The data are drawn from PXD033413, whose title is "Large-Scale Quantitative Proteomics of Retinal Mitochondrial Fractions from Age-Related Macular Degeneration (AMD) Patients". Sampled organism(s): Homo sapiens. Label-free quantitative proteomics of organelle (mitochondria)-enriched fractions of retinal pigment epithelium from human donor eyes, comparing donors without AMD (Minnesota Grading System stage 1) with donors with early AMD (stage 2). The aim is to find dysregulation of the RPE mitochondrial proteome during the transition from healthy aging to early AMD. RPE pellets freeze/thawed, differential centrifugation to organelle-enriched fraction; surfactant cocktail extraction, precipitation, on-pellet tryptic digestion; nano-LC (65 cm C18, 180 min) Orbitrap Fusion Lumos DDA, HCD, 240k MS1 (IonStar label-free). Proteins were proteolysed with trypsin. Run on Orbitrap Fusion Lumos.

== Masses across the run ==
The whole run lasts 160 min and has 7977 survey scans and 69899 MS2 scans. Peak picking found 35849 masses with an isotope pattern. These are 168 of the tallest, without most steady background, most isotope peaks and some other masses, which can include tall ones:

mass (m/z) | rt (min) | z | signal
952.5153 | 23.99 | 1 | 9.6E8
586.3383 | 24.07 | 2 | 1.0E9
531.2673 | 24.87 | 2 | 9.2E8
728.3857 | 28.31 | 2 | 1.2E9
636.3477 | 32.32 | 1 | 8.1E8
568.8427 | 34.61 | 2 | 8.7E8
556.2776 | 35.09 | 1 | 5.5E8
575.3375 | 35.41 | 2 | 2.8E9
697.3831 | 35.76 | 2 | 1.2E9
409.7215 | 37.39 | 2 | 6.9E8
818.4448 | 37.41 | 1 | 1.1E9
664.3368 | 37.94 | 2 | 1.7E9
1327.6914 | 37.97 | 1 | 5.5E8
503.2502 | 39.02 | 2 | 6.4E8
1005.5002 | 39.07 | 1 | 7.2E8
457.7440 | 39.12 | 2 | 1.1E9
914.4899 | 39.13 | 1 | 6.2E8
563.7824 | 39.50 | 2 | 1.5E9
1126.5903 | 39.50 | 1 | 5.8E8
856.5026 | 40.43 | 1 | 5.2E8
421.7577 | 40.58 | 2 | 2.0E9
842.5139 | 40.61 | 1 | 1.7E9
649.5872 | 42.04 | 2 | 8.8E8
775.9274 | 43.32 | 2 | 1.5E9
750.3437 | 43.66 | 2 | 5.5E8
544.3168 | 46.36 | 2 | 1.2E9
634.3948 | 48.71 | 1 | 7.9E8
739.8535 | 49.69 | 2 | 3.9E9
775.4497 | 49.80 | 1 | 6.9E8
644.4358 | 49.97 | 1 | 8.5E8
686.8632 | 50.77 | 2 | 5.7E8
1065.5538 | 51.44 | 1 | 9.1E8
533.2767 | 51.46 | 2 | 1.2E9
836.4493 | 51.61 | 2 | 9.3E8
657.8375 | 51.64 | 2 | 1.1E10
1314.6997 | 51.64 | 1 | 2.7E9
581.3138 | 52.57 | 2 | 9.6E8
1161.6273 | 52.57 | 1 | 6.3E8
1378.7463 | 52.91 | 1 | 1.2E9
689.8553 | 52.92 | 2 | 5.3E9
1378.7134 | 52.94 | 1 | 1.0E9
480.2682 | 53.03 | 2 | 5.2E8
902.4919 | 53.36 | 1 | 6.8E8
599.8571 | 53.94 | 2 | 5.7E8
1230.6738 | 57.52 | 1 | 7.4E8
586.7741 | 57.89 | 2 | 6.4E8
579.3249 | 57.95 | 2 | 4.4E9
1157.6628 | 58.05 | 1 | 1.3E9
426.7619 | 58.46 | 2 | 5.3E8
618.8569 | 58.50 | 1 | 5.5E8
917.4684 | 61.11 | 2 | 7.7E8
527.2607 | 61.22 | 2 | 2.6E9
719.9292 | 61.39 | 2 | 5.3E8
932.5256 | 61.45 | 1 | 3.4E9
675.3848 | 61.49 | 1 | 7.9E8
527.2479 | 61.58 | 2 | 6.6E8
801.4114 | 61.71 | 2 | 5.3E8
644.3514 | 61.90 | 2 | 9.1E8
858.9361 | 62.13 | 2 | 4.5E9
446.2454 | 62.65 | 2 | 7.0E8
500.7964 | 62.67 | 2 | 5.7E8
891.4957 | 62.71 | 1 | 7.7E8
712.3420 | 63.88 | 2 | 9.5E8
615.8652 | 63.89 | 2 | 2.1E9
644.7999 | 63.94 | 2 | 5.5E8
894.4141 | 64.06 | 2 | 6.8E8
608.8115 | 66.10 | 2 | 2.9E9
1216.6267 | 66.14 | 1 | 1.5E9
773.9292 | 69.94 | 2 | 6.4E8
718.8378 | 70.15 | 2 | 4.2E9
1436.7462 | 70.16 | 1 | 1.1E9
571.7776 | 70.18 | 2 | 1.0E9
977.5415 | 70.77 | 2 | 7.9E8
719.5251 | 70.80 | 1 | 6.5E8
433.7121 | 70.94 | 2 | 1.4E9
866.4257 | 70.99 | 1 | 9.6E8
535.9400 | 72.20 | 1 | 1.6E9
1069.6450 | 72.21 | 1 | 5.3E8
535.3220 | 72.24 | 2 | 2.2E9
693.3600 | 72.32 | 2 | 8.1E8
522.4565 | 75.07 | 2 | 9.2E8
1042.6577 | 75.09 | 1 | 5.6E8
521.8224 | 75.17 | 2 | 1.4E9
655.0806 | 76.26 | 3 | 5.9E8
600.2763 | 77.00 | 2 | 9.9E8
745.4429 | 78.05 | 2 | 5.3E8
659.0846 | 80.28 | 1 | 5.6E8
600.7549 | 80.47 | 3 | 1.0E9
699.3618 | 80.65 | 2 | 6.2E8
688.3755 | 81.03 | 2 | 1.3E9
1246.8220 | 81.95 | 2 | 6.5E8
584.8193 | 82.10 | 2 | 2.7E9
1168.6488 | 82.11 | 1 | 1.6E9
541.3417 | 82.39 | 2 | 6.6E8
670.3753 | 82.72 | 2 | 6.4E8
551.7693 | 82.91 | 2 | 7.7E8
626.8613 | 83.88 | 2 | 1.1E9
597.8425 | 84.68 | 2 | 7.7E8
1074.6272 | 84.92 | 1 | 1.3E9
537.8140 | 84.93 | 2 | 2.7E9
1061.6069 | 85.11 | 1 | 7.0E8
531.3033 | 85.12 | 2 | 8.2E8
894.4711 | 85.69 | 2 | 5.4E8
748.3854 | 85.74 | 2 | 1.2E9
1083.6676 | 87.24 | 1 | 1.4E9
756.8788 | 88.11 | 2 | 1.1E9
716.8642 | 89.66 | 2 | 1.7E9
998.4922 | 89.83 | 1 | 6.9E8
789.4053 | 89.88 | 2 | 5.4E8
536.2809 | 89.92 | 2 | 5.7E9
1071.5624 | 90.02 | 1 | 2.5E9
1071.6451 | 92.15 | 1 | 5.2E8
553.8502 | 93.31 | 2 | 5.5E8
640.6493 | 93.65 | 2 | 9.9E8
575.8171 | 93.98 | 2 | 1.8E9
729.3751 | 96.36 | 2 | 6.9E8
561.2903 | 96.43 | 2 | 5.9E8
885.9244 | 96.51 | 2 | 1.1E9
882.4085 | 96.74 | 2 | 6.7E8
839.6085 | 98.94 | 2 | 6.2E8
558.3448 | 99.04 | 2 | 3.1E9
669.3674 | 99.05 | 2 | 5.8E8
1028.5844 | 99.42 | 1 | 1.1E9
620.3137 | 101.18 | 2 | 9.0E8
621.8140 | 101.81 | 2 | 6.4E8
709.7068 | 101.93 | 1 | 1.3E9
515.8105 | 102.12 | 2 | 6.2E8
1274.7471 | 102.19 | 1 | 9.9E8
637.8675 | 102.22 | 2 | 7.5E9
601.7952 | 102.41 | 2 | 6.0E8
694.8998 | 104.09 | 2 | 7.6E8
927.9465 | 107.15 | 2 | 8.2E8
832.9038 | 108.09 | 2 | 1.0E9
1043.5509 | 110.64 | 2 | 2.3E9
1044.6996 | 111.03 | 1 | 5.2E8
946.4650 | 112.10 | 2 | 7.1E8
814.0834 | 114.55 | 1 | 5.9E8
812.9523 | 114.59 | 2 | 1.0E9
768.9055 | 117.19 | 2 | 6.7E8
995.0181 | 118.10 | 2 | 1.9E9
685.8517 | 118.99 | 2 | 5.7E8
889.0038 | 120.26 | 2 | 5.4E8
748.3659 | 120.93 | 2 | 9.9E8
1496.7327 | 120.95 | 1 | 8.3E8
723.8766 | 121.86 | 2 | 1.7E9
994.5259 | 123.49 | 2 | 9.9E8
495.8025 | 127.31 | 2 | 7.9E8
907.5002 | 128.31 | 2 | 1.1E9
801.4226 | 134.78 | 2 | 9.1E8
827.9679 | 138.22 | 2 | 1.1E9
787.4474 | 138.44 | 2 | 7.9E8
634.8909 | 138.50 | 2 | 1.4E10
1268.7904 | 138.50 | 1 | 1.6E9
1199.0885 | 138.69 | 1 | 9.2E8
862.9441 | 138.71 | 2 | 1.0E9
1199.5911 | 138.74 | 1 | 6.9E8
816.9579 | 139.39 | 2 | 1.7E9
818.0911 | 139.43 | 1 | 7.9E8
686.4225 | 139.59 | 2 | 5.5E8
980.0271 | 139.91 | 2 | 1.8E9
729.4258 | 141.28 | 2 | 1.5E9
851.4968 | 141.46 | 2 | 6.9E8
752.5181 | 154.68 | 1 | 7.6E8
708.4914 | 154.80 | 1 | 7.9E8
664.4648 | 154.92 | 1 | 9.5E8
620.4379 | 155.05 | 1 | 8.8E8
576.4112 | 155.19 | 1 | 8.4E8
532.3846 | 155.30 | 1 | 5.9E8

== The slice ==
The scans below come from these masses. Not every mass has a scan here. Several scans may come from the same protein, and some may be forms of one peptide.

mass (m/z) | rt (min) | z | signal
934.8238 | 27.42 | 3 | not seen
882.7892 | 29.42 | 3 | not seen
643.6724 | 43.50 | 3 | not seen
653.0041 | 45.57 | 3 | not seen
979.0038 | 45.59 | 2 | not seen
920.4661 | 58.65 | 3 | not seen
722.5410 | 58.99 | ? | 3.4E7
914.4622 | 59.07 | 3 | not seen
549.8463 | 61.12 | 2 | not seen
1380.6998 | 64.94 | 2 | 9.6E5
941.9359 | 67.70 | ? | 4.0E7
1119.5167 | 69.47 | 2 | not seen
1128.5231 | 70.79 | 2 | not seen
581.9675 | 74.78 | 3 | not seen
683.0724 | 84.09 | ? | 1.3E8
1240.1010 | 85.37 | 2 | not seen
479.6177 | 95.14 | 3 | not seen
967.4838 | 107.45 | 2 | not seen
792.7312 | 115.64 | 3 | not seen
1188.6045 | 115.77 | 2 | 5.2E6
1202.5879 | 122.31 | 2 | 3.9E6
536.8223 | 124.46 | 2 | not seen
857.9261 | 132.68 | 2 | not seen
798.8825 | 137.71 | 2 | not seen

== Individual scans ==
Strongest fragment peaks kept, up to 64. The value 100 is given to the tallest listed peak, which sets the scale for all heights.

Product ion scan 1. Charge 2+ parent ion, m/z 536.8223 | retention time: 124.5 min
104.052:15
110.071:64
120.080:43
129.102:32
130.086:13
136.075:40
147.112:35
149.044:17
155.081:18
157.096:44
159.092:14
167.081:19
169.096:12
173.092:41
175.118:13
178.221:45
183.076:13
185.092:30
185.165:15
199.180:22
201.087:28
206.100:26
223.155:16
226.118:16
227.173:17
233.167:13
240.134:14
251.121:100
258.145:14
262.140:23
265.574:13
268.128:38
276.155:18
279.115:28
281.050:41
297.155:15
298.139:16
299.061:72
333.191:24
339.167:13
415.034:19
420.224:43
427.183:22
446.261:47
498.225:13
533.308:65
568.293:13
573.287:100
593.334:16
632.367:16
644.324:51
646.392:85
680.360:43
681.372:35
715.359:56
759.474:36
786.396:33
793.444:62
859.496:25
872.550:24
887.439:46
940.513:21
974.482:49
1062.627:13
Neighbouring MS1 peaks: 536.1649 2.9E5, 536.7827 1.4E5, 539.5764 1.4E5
Ion assignments:
- y1-H2O, 129.10
- y1-NH3, 130.09
- y1, 147.11
- Imm-W, 159.09
- a2, 173.09
- b2-H2O, 183.08
- b2, 201.09
- y2, 333.19
- y3, 420.22
- y4, 533.31
- y5, 646.39
- y6, 759.47
- y7, 872.55
Candidates:
  EALLLLSWK (near certain, 99%)
Further peaks fit a co-eluting peptide: MFLSFPTTK (2+, m/z 536.28): b2 279.12, y4 446.26, y6 680.36, y7 793.44, y8 940.51

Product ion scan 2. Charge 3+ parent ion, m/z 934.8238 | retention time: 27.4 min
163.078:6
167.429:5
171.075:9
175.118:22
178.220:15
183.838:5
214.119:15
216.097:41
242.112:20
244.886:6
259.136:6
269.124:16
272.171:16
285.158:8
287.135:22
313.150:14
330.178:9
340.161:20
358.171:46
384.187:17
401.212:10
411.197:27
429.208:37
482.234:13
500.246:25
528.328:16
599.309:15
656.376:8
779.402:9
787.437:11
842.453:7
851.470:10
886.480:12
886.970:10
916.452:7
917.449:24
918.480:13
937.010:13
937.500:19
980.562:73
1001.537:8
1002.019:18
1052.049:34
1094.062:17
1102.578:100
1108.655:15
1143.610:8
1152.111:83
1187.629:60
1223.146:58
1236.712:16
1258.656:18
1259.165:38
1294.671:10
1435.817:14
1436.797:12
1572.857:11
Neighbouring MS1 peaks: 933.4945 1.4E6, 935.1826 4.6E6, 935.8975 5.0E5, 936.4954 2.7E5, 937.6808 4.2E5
Ion assignments:
- y1, 175.12
- AAA internal, 214.12
- b3, 216.10
- b4-H2O, 269.12
- b4, 287.14
- a5, 330.18
- b5-H2O, 340.16
- b5, 358.17
- a6, 401.21
- b6-H2O, 411.20
- b6, 429.21
- b7-H2O, 482.23
- b7, 500.25
- y4, 528.33
- b8, 599.31
- y5, 656.38
- y15-NH3++, 842.45
- y16++, 886.48
- y17++, 937.01
- y8, 980.56
- y18++, 1001.54
- y19++, 1052.05
- y20-NH3++, 1094.06
- y20++, 1102.58
- y9, 1108.66
- y21-NH3++, 1143.61
- y21++, 1152.11
- y22++, 1187.63
- y23++, 1223.15
- y11, 1236.71
- y24++, 1258.66
- y24++ iso1, 1259.17
- y13, 1435.82
- y14, 1572.86
Candidates:
  SGAAAAAVTTETAQHAQGAKPQVQPQKR (near certain, 99%)

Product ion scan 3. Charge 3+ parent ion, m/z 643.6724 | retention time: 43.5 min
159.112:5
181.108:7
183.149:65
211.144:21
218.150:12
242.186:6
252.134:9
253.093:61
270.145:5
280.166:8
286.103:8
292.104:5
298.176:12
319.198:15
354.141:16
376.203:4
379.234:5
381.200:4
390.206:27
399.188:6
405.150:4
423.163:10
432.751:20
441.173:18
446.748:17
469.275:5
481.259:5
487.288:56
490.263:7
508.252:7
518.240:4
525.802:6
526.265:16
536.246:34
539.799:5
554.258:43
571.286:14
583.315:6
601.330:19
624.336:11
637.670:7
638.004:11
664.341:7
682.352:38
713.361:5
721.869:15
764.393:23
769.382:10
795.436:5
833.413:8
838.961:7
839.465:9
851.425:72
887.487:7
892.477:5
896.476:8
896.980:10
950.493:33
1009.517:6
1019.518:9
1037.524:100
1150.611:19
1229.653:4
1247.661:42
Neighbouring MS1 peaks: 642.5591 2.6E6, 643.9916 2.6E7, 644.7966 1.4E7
Ion assignments:
- PI-CO internal, 183.15
- PI internal, 211.14
- y2, 218.15
- LK internal, 242.19
- PAT-H2O internal, 252.13
- b2, 253.09
- PAT internal, 270.15
- PIS-H2O internal, 280.17
- PIS internal, 298.18
- y3, 319.20
- b3, 354.14
- b7-H2O++, 381.20
- b7++, 390.21
- b4-H2O, 423.16
- b4, 441.17
- b8++, 446.75
- y5-H2O, 469.28
- b9-H2O++, 481.26
- y5, 487.29
- b9++, 490.26
- a5, 526.27
- b5-H2O, 536.25
- b10++, 539.80
- b5, 554.26
- b11++, 583.32
- y6, 601.33
- y12++, 624.34
- p-H2O+++, 637.67
- p-NH3+++, 638.00
- b6-H2O, 664.34
- b6, 682.35
- b13++, 721.87
- y7, 764.39
- y8-H2O, 833.41
- y16++, 838.96
- y16++ iso1, 839.47
- y8, 851.43
- y17++, 896.48
- y17++ iso1, 896.98
- y9, 950.49
- y10-H2O, 1019.52
- y10, 1037.52
- y11, 1150.61
- y12-H2O, 1229.65
- y12, 1247.66
Candidates:
  HDTSLKPISVSYNPATAK (near certain, 99%)

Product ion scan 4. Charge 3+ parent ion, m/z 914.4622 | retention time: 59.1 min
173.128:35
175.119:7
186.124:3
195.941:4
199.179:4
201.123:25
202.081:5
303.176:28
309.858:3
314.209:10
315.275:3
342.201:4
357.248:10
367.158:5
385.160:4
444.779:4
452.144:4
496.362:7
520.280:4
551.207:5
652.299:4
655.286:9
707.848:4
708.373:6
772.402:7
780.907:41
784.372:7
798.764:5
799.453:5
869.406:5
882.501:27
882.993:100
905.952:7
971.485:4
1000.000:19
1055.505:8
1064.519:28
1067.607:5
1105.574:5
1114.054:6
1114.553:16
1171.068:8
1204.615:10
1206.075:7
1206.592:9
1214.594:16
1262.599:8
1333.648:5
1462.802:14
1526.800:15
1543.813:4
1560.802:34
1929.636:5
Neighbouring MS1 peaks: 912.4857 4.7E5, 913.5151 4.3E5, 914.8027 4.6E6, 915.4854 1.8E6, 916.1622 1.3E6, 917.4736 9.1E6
Ion assignments:
- a2, 173.13
- b2, 201.12
- SN internal, 202.08
- b3, 314.21
- y6++, 342.20
- y3, 357.25
- y13-NH3++, 772.40
- y13++, 780.91
- y17++, 971.49
- y18++, 1000.00
- y19-H2O++, 1055.51
- y19++, 1064.52
- y9, 1067.61
- y20++, 1114.05
- y21++, 1171.07
- y22-NH3++, 1206.08
- y22++, 1214.59
- y23-NH3++, 1262.60
- y13, 1560.80
Candidates:
  SLLSNVEGD(-h2o)NAVPMQHNNRPTQPLK (long shot, 35%)

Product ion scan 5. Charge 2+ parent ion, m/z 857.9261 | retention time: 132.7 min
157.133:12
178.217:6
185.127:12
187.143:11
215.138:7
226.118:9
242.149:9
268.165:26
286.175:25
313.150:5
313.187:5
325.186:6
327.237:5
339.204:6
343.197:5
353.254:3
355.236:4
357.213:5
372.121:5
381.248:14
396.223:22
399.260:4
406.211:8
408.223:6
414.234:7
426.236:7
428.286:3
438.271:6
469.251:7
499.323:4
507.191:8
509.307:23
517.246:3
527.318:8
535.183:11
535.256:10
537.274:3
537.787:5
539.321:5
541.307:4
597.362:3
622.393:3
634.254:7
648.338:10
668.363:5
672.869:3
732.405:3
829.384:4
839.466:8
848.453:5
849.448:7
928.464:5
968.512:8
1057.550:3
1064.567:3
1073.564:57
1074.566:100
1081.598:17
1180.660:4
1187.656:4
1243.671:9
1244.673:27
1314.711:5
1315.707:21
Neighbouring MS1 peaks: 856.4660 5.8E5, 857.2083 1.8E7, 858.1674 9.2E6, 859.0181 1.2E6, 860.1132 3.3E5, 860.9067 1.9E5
Ion assignments:
- b3, 372.12
- y4, 469.25
- a4, 507.19
- b4, 535.18
- y9++, 541.31
- b5, 634.25
- y7, 839.47
- y8, 968.51
- y9-NH3, 1064.57
- y9, 1081.60
- y10, 1180.66
Candidates:
  C(pyrocam)LDYVLEELKHNAK (toss-up, 40%)

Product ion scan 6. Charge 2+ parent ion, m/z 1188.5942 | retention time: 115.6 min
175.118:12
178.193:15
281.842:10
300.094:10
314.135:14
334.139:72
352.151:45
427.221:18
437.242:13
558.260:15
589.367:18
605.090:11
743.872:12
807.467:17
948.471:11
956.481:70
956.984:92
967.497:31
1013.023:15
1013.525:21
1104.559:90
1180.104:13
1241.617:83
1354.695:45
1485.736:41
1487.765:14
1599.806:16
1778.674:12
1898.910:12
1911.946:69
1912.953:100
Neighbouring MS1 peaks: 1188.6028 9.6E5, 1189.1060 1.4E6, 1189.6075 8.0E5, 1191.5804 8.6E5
Ion assignments:
- y1, 175.12
- PSE internal, 314.14
- b3-H2O, 334.14
- b3, 352.15
- LPSE internal, 427.22
- PSEIM internal, 558.26
- y5, 589.37
- y7, 807.47
- y16++, 956.48
- y16++ iso1, 956.98
- y8, 967.50
- y17++, 1013.02
- y17++ iso1, 1013.53
- y9, 1104.56
- y10, 1241.62
- y11, 1354.70
- y12, 1485.74
- y16, 1911.95
- y16 iso1, 1912.95
Candidates:
  TSYLPSEIMLHHC(cam)FASLLTR (near certain, 99%)

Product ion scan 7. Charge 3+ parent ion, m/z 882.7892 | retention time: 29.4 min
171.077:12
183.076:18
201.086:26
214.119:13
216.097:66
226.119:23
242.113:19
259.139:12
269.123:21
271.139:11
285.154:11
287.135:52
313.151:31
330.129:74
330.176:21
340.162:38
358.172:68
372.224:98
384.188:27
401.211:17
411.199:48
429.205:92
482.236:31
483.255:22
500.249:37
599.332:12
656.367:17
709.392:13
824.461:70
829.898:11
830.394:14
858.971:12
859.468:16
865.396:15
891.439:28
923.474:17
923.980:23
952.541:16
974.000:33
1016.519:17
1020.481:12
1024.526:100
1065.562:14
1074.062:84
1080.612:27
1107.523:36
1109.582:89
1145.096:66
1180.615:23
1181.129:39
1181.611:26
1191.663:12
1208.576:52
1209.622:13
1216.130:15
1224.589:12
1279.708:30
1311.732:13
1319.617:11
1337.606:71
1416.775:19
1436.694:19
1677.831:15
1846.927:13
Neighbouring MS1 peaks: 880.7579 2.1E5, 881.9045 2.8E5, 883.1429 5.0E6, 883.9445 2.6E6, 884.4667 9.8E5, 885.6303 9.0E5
Relative to scan 2, the neutral mass is about 156.10 Da lighter. The peaks in common include scan 2's b3, b4, b5, b6 and b7. Shifted by that mass: that scan's y4 to 372.22 (y3 here), y8 to 824.46 (y7 here), y9 to 952.54 (y8 here), y11 to 1080.61 (y10 here), y13 to 1279.71 (y12 here).
Ion assignments:
- AAA internal, 214.12
- b3, 216.10
- PQ internal, 226.12
- a4, 259.14
- b4-H2O, 269.12
- GAAA internal, 271.14
- AAAA internal, 285.15
- b4, 287.14
- a5, 330.18
- b5-H2O, 340.16
- b5, 358.17
- y3, 372.22
- a6, 401.21
- b6-H2O, 411.20
- b6, 429.21
- b7-H2O, 482.24
- y4-NH3, 483.26
- b7, 500.25
- y7, 824.46
- y16++, 858.97
- y16++ iso1, 859.47
- y17++, 923.47
- y17++ iso1, 923.98
- y8, 952.54
- y18++, 974.00
- b22++, 1024.53
- y20-NH3++, 1065.56
- b23++, 1074.06
- y10, 1080.61
- y21++, 1109.58
- y22++, 1145.10
- y23++, 1180.62
- y11-NH3, 1191.66
- y24++, 1216.13
- y12, 1279.71
- y13, 1416.78
Candidates:
  SGAAAAAVTTETAQHAQGAKPQVQPQK (near certain, 99%)

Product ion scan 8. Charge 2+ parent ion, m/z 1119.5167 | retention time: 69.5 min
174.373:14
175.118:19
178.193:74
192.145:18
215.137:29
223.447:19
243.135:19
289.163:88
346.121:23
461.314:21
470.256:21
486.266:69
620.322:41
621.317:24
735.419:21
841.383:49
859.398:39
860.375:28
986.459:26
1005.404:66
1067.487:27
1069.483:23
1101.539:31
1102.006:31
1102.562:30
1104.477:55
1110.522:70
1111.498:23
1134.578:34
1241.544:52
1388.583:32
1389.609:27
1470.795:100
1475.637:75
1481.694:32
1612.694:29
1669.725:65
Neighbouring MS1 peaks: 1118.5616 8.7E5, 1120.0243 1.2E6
Ion assignments:
- y1, 175.12
- a2, 215.14
- b2, 243.14
- y2, 289.16
- b4, 470.26
- y8, 1005.40
- y9, 1104.48
- p-H2O++, 1110.52
- b10, 1134.58
- y10, 1241.54
- y11, 1388.58
- y12, 1475.64
- y13, 1612.69
- y14, 1669.73
Candidates:
  EIINVGHSFHVNFED(-h2o)NDNR (toss-up, 40%)
  EIINVGHSFHVNFEDND(-h2o)NR (toss-up, 40%)
  EIINVGHSFHVNFE(-h2o)DNDNR (long shot, 10%)
The peaks do not settle the modification site.

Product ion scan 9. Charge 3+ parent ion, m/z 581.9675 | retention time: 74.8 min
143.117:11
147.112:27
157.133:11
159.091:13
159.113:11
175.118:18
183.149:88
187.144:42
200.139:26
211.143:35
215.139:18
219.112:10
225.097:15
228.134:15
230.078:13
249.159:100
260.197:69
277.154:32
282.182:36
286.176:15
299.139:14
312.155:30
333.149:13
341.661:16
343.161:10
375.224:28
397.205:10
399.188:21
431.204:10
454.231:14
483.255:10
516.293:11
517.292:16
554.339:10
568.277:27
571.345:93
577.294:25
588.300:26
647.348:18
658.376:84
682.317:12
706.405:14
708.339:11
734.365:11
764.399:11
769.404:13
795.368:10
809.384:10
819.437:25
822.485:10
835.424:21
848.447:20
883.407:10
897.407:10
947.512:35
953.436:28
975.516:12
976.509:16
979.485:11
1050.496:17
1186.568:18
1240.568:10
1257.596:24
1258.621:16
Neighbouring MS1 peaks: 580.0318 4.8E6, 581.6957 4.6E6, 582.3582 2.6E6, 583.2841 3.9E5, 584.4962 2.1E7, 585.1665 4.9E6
Ion assignments:
- y1, 147.11
- a2, 249.16
- y2, 260.20
- b2, 277.15
- PIA internal, 282.18
- y5++, 286.18
- PVD internal, 312.16
- y3, 375.22
- PIAN(deam) internal, 397.21
- SPVD internal, 399.19
- PIAN(deam)G internal, 454.23
- y5, 571.35
- y6, 658.38
- y7-NH3, 769.40
- y11, 1186.57
- y12-NH3, 1240.57
- y12, 1257.60
Candidates:
  LYPIAN(deam)GNNQSPVDIK (likely, 75%)
  LYPIANGN(deam)NQSPVDIK (long shot, 15%)
  LYPIANGNN(deam)QSPVDIK (long shot, 10%)
The peaks do not settle the modification site.

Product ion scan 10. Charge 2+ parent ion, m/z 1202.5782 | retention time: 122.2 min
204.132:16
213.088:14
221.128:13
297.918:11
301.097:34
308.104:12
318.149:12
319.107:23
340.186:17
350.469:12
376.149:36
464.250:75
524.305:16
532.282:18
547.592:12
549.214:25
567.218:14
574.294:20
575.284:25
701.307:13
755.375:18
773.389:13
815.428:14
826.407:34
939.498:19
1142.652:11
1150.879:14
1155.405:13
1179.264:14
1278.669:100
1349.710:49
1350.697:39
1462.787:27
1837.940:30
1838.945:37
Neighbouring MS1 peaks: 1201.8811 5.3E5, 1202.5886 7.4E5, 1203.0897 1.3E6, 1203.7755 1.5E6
Ion assignments:
- y2, 204.13
- PD internal, 213.09
- a2, 221.13
- C(cam)GT-H2O internal, 301.10
- FC(cam) internal, 308.10
- C(cam)GT internal, 319.11
- PEI internal, 340.19
- PDY internal, 376.15
- y4, 464.25
- PEIIA internal, 524.31
- b5-H2O, 549.21
- b5, 567.22
- y5-NH3, 575.28
- y6, 755.38
- y7, 826.41
- y8, 939.50
- y11, 1278.67
- y12, 1349.71
- y13, 1462.79
- y16, 1837.94
- y16 iso1, 1838.95
Candidates:
  TFC(cam)GTPDYIAPEIIAYQPYGK (very likely, 90%)

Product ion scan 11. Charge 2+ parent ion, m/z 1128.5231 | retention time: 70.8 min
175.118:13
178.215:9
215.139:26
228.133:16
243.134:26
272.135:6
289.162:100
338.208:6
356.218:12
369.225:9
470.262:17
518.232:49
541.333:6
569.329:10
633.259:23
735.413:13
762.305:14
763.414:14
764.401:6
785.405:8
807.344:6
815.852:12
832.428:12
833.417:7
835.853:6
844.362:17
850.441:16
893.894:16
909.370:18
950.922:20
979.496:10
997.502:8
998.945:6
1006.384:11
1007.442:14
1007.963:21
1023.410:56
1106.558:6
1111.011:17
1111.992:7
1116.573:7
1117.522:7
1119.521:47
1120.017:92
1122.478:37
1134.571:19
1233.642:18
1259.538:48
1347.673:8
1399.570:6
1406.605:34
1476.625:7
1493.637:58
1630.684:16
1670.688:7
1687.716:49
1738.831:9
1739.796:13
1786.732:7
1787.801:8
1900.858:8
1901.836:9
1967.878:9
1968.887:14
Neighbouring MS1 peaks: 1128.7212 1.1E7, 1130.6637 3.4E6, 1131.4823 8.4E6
Ion assignments:
- y1, 175.12
- a2, 215.14
- IN internal, 228.13
- b2, 243.13
- y2-NH3, 272.14
- y2, 289.16
- b3-H2O, 338.21
- b3, 356.22
- b4, 470.26
- y4, 518.23
- a5, 541.33
- b5, 569.33
- y5, 633.26
- a7, 735.41
- y6, 762.31
- b7, 763.41
- y13-NH3++, 807.34
- y13++, 815.85
- b8-H2O, 832.43
- b8-NH3, 833.42
- y14-NH3++, 835.85
- y14++, 844.36
- b8, 850.44
- y15++, 893.89
- y7, 909.37
- y16++, 950.92
- b9-H2O, 979.50
- b9, 997.50
- y17-NH3++, 998.95
- y8-NH3, 1006.38
- y8, 1023.41
- p-H2O++, 1119.52
- p-NH3++, 1120.02
- y9, 1122.48
- b10, 1134.57
- b11, 1233.64
- y10, 1259.54
- b12, 1347.67
- y11, 1406.61
- y12-NH3, 1476.63
- y12, 1493.64
- y13, 1630.68
- y14-NH3, 1670.69
- y14, 1687.72
- b15, 1738.83
- b17, 1967.88
- b17 iso1, 1968.89
Candidates:
  EIINVGHSFHVNFEDNDNR (near certain, 99%)

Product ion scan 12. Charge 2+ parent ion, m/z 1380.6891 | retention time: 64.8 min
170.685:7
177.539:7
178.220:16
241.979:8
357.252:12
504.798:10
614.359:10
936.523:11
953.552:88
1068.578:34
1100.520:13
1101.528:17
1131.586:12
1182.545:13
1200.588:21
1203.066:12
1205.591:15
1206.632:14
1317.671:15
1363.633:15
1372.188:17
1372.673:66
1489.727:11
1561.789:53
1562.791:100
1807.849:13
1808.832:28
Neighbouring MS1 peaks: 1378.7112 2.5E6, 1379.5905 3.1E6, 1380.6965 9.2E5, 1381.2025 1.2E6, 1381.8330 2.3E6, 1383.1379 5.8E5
Ion assignments:
- y3, 357.25
- y8-NH3, 936.52
- y8, 953.55
- y9, 1068.58
- b11, 1100.52
- b11 iso1, 1101.53
- p-NH3++, 1372.19
- y13, 1561.79
Candidates:
  SLLSNVEGDNAVPMQHN(deam)NRPTQPLK (very likely, 90%)

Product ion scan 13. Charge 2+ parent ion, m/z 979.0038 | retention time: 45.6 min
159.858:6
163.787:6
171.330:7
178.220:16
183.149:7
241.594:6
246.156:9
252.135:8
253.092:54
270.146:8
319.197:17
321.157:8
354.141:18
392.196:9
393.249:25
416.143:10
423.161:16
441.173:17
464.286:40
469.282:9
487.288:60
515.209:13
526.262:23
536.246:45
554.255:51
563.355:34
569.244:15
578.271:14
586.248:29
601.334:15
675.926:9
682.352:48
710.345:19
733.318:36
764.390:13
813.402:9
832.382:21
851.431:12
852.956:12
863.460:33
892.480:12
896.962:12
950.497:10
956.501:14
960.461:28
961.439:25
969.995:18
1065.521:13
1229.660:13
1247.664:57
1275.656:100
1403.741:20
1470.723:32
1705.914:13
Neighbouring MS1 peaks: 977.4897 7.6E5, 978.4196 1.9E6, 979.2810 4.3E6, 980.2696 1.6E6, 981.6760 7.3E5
Compared with scan 3, the neutral mass is about 28.00 Da heavier. Recurring here: that scan's b5, b6, y3, y5, y6, y7, y8 and y9. Shifted by that mass, divided by the ion's charge: scan 3's y10 to 1065.52, y12 to 1275.66, y16++ to 852.96.
Ion assignments:
- PAT-H2O internal, 252.14
- b2, 253.09
- PAT internal, 270.15
- y3, 319.20
- b3, 354.14
- b4-H2O, 423.16
- b4, 441.17
- y5-H2O, 469.28
- y5, 487.29
- a5, 526.26
- b5-H2O, 536.25
- b5, 554.26
- y6, 601.33
- b6, 682.35
- y7, 764.39
- y8, 851.43
- y16++, 852.96
- b8, 892.48
- y9, 950.50
- p-H2O++, 970.00
- y10, 1065.52
- y12, 1275.66
- y13, 1403.74
- b13, 1470.72
Candidates:
  HDTSLKPIS(fo)VSYNPATAK (very likely, 90%)

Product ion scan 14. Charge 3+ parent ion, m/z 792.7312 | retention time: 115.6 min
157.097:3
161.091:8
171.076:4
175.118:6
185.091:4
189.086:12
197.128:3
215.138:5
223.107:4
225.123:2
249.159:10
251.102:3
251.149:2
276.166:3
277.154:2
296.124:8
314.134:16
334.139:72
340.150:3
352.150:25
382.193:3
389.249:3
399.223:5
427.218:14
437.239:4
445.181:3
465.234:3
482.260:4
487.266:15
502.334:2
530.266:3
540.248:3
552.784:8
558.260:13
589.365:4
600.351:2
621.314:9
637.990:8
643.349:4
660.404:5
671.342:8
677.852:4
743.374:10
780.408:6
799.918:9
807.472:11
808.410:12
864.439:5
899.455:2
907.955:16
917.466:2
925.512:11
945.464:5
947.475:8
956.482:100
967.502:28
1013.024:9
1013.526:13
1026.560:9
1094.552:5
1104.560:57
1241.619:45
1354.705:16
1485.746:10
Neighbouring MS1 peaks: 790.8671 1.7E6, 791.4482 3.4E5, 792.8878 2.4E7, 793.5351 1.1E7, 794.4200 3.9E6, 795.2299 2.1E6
The same neutral mass as scan 6, at another charge and at about the same time. Shared peaks include scan 6's y7, y8, y9, y10, y11, y12, y16++ and y17++.
Ion assignments:
- PS-CO internal, 157.10
- a2, 161.09
- b2-H2O, 171.08
- y1, 175.12
- PS internal, 185.09
- b2, 189.09
- LT-H2O internal, 197.13
- LT internal, 215.14
- SY-CO internal, 223.11
- YL-CO internal, 249.16
- SY internal, 251.10
- LH internal, 251.15
- y2, 276.17
- YL internal, 277.15
- PSE-H2O internal, 296.12
- PSE internal, 314.13
- b3-H2O, 334.14
- b3, 352.15
- MLH internal, 382.19
- y3, 389.25
- LPSE internal, 427.22
- a4, 437.24
- b4, 465.23
- y4, 502.33
- y9++, 552.78
- PSEIM internal, 558.26
- y5, 589.37
- y10++, 621.31
- y6, 660.40
- PSEIML internal, 671.34
- y11++, 677.85
- y12++, 743.37
- y13++, 799.92
- y7, 807.47
- y14++, 864.44
- y15++, 907.96
- y16-H2O++, 947.48
- y16++, 956.48
- y8, 967.50
- y17++, 1013.02
- y17++ iso1, 1013.53
- y18++, 1094.55
- y9, 1104.56
- y10, 1241.62
- y11, 1354.71
- y12, 1485.75
Candidates:
  TSYLPSEIMLHHC(cam)FASLLTR (near certain, 99%)
Further peaks fit a co-eluting peptide: ELDSITPEVLPGWK (2+, m/z 792.42): y4 487.27, y5 600.35, y8 925.51, y9 1026.56

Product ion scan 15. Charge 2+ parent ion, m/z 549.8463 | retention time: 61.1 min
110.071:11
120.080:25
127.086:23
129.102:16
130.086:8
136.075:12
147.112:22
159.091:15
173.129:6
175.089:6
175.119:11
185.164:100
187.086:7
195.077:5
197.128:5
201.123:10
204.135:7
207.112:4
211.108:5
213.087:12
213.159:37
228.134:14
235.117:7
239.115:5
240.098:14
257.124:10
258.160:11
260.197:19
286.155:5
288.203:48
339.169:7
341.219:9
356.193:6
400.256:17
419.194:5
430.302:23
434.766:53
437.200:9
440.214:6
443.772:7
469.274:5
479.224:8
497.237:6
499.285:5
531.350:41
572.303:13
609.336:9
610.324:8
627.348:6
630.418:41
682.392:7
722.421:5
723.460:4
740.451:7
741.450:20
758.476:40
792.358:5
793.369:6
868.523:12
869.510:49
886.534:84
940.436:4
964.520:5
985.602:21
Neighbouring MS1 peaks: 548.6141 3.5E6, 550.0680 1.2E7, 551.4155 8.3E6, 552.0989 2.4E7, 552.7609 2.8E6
Ion assignments:
- y1-H2O, 129.10
- y1-NH3, 130.09
- y1, 147.11
- VT-CO internal, 173.13
- a2, 185.16
- VT internal, 201.12
- b2, 213.16
- VQ internal, 228.13
- QQ internal, 257.12
- y2, 260.20
- b3, 341.22
- VQQ internal, 356.19
- y4, 430.30
- y8-H2O++, 434.77
- y8++, 443.77
- b4, 469.27
- y5, 531.35
- y6, 630.42
- y7-NH3, 741.45
- y7, 758.48
- y8-H2O, 868.52
- y8-NH3, 869.51
- y8, 886.53
- y9, 985.60
Candidates:
  IVQQVTGILK (near certain, 99%)

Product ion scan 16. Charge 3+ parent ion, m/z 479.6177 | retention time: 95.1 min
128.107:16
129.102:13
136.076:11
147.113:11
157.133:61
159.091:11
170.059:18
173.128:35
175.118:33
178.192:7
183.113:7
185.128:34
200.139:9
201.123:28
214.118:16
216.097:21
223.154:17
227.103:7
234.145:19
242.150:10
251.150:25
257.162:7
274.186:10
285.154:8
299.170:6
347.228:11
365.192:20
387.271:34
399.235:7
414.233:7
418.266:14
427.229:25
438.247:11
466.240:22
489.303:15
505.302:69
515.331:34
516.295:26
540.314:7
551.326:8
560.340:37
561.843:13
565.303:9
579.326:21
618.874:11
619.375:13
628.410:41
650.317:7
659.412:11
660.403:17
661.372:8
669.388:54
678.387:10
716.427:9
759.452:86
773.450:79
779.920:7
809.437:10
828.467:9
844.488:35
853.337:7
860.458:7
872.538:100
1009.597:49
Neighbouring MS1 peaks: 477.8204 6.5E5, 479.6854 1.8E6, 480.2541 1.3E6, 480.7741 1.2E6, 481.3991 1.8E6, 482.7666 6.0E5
Ion assignments:
- a2, 173.13
- y1, 175.12
- b2-H2O, 183.11
- b2, 201.12
- TN internal, 216.10
- LH-CO internal, 223.15
- LQ internal, 242.15
- LH internal, 251.15
- y2-NH3, 257.16
- y2, 274.19
- NLH internal, 365.19
- y3, 387.27
- TNLH internal, 466.24
- y8++, 505.30
- y4, 515.33
- y9++, 561.84
- b5, 565.30
- y10++, 618.87
- y10++ iso1, 619.38
- y5, 628.41
- b6-NH3, 661.37
- y11++, 669.39
- b6, 678.39
- y6, 759.45
- b7, 809.44
- y7, 872.54
- y8, 1009.60
Candidates:
  VTNLHLMLQLVR (near certain, 99%)

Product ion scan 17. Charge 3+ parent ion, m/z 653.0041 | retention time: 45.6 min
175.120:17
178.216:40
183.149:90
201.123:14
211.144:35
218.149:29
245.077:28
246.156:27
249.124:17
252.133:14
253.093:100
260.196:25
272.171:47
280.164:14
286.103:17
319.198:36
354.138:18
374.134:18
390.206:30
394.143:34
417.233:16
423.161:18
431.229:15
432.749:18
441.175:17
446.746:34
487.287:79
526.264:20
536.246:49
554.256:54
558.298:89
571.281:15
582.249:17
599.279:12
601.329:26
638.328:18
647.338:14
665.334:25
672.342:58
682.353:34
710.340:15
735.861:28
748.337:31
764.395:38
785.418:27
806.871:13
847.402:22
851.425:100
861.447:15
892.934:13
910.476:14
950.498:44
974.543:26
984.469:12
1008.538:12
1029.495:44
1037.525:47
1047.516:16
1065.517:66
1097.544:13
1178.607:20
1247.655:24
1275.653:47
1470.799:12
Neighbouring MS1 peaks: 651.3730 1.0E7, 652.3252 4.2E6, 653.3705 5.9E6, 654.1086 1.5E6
Same neutral mass as scan 13, in a different charge state and at about the same time. Recurring here: that scan's y3, y5, y6, y7, y8, y9, y10 and y12.
Ion assignments:
- PI-CO internal, 183.15
- y2-NH3, 201.12
- PI internal, 211.14
- y2, 218.15
- b2, 253.09
- y3, 319.20
- b3, 354.14
- b7++, 390.21
- b4-H2O, 423.16
- b4, 441.18
- b8++, 446.75
- y5, 487.29
- a5, 526.26
- b5-H2O, 536.25
- b5, 554.26
- y6, 601.33
- y12++, 638.33
- p-NH3+++, 647.34
- b6-NH3, 665.33
- b6, 682.35
- b13++, 735.86
- y7, 764.40
- y8, 851.43
- y17++, 910.48
- y9, 950.50
- y10-H2O, 1047.52
- y10, 1065.52
- y11, 1178.61
- y12, 1275.65
Candidates:
  HDTSLKPIS(fo)VSYNPATAK (very likely, 90%)

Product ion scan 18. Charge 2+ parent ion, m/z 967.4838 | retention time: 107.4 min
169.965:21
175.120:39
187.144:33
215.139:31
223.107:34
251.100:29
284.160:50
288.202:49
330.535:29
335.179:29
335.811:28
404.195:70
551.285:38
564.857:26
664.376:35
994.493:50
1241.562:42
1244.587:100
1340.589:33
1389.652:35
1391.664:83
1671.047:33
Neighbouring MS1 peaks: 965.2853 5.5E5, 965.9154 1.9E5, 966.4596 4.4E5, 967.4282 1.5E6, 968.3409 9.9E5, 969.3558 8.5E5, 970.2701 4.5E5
Ion assignments:
- y1, 175.12
- a2, 187.14
- b2, 215.14
- SY-CO internal, 223.11
- SY internal, 251.10
- b3-H2O, 284.16
- y5, 664.38
- y8, 994.49
- y10, 1244.59
- y11, 1391.66
Candidates:
  LTSIQFSYNTDITQFR (very likely, 90%)

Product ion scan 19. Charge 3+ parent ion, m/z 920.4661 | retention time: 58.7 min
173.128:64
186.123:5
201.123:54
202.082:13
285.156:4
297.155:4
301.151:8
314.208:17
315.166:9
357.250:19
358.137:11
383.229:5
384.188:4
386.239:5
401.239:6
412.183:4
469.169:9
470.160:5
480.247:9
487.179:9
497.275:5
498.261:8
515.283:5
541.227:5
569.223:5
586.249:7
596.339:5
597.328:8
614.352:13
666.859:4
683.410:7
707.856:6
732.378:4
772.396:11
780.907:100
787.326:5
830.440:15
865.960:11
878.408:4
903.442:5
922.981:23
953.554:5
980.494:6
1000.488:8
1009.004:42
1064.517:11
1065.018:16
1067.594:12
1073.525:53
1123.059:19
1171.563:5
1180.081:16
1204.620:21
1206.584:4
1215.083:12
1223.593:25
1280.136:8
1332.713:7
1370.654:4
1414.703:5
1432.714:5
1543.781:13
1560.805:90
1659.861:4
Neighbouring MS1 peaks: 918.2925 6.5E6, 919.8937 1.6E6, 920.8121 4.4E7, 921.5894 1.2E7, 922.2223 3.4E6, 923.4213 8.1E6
Compared with scan 12, the neutral mass is about 0.99 Da lighter. Recurring here: scan 12's y3 and y8. Moved by the same mass: scan 12's y9 to 1067.59, y13 to 1560.81.
Ion assignments:
- a2, 173.13
- b2, 201.12
- SN internal, 202.08
- NAV internal, 285.16
- LSN-H2O internal, 297.16
- SNV internal, 301.15
- b3, 314.21
- LSN internal, 315.17
- y3, 357.25
- GDNA internal, 358.14
- b4-H2O, 383.23
- b4, 401.24
- b5-H2O, 497.28
- b5-NH3, 498.26
- b5, 515.28
- b6-H2O, 596.34
- b6-NH3, 597.33
- b6, 614.35
- y11++, 666.86
- y6, 683.41
- y12++, 732.38
- y13-NH3++, 772.40
- y13++, 780.91
- y14++, 830.44
- y15++, 865.96
- y16++, 922.98
- y8, 953.55
- y17++, 980.49
- y18-NH3++, 1000.49
- y18++, 1009.00
- y19-H2O++, 1064.52
- y19-NH3++, 1065.02
- y9, 1067.59
- y19++, 1073.53
- y20++, 1123.06
- y21-NH3++, 1171.56
- y21++, 1180.08
- y22-NH3++, 1215.08
- y22++, 1223.59
- y23++, 1280.14
- y11, 1332.71
- y13-NH3, 1543.78
- y13, 1560.81
- y14, 1659.86
Candidates:
  SLLSNVEGDNAVPMQHNNRPTQPLK (near certain, 99%)

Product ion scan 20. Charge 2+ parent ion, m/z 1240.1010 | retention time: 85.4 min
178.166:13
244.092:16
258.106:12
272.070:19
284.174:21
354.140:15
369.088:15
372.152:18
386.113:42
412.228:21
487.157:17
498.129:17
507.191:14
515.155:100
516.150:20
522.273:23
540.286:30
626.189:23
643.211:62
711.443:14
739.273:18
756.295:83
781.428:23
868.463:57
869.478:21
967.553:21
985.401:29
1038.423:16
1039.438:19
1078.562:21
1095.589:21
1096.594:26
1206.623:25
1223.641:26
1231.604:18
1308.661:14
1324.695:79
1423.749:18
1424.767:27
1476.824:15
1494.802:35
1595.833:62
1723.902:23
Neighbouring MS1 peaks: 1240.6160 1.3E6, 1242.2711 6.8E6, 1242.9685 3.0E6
Ion assignments:
- NE internal, 244.09
- EQ internal, 258.11
- b2, 272.07
- y2, 284.17
- NEQ-H2O internal, 354.14
- b3-NH3, 369.09
- NEQ internal, 372.15
- b3, 386.11
- y3, 412.23
- a4, 487.16
- b4-NH3, 498.13
- b4, 515.16
- y4-H2O, 522.27
- y4, 540.29
- b5-NH3, 626.19
- b5, 643.21
- b6-NH3, 739.27
- b6, 756.30
- y6, 781.43
- y7, 868.46
- b8, 985.40
- b9-H2O, 1038.42
- y9-NH3, 1078.56
- y9, 1095.59
- y9 iso1, 1096.59
- y10-NH3, 1206.62
- y10, 1223.64
- p-NH3++, 1231.60
- y11, 1324.70
- y12, 1423.75
- y13, 1494.80
- y14, 1595.83
- y15, 1723.90
Candidates:
  C(cam)Q(-nh3)NEQLQTAVTQQVSQIQQHK (toss-up, 55%)
  C(cam)QN(-nh3)EQLQTAVTQQVSQIQQHK (long shot, 20%)
The peaks do not settle the modification site.

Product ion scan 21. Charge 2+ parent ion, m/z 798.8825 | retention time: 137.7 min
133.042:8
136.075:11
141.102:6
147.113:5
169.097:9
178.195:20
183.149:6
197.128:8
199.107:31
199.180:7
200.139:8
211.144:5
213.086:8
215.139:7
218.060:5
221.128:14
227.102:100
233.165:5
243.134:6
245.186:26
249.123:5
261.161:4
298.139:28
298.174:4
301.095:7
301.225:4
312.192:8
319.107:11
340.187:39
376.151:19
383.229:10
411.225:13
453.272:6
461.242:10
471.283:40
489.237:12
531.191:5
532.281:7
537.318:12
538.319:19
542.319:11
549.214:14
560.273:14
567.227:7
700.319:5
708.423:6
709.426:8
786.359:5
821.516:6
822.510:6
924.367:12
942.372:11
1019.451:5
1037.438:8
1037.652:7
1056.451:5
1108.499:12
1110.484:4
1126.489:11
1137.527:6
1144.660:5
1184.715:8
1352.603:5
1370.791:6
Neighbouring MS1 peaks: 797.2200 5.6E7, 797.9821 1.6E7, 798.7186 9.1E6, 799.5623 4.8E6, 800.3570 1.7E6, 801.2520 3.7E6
Compared with scan 10, the neutral mass is about 807.39 Da lighter. The peaks in common include scan 10's b5. Shifted by that mass: scan 10's y11 to 471.28 (y4 here), y12 to 542.32 (y5 here).
Ion assignments:
- Imm-C(cam), 133.04
- Imm-Y, 136.08
- a2, 221.13
- y2, 245.19
- b2, 249.12
- APE internal, 298.14
- C(cam)GT-H2O internal, 301.10
- C(cam)GT internal, 319.11
- PEI internal, 340.19
- PDY internal, 376.15
- IAPE internal, 411.23
- y4-H2O, 453.27
- y4, 471.28
- PDYI internal, 489.24
- y5, 542.32
- b5-H2O, 549.21
- PDYIA internal, 560.27
- b5, 567.23
- b8-H2O, 924.37
- b8, 942.37
- b9-H2O, 1037.44
- b10-H2O, 1108.50
- b10, 1126.49
- b12, 1352.60
Candidates:
  TFC(cam)GTPDYIAPEII (very likely, 85%)
  TFC(cam)GTPDYIAPEIL (long shot, 5%)
Leucine and isoleucine cannot be told apart here.

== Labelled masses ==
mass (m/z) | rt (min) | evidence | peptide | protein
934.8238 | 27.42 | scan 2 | SGAAAAAVTTETAQHAQGAKPQVQPQKR | FECH
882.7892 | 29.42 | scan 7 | SGAAAAAVTTETAQHAQGAKPQVQPQK | FECH
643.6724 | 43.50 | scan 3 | HDTSLKPISVSYNPATAK | CA1
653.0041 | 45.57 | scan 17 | HDTSLKPIS(fo)VSYNPATAK | CA1
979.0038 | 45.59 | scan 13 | HDTSLKPIS(fo)VSYNPATAK | CA1
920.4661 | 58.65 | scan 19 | SLLSNVEGDNAVPMQHNNRPTQPLK | CA1
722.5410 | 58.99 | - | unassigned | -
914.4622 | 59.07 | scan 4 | SLLSNVEGD(-h2o)NAVPMQHNNRPTQPLK (only a guess) | CA1, if the peptide is right
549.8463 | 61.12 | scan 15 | IVQQVTGILK | SLC30A5
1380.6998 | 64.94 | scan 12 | SLLSNVEGDNAVPMQHN(deam)NRPTQPLK | CA1
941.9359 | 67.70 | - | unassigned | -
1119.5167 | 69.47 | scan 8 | EIINVGHSFHVNFED(-h2o)NDNR (site uncertain) | CA1
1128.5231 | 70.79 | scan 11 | EIINVGHSFHVNFEDNDNR | CA1
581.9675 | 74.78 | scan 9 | LYPIAN(deam)GNNQSPVDIK (site uncertain) | CA1
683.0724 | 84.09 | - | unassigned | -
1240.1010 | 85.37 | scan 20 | C(cam)Q(-nh3)NEQLQTAVTQQVSQIQQHK (uncertain) | USO1, if the peptide is right
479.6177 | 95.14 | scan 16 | VTNLHLMLQLVR | USO1
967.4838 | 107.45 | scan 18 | LTSIQFSYNTDITQFR | PIGN
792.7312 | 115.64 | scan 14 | TSYLPSEIMLHHC(cam)FASLLTR | KCNJ13
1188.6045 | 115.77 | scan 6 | TSYLPSEIMLHHC(cam)FASLLTR | KCNJ13
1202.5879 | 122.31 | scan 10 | TFC(cam)GTPDYIAPEIIAYQPYGK | PRKCB (or a close relative)
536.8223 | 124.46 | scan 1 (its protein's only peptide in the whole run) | EALLLLSWK | DPP9 (rests on one peptide)
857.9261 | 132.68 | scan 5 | C(pyrocam)LDYVLEELKHNAK (only a guess) | PRODH, if the peptide is right
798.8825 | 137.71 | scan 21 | TFC(cam)GTPDYIAPEII | PRKCB (or a close relative)

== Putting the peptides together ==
- Scans 2 and 7: 2 peptides of Ferrochelatase, mitochondrial (FECH, P22830). These scans cover residues 38-65 of its 423 residues.
- Scans 3, 8, 9, 11, 12, 13, 17 and 19: 4 peptides of Carbonic anhydrase 1 (CA1, P00915). These scans cover residues 20-35, 41-77 and 229-253 of its 261 residues. Scan 4 may belong here too.
- Scans 10 and 21: 2 peptides of Protein kinase C beta type (PRKCB, P05771). These scans cover residues 500-520 of its 671 residues. Each could also come from a close relative.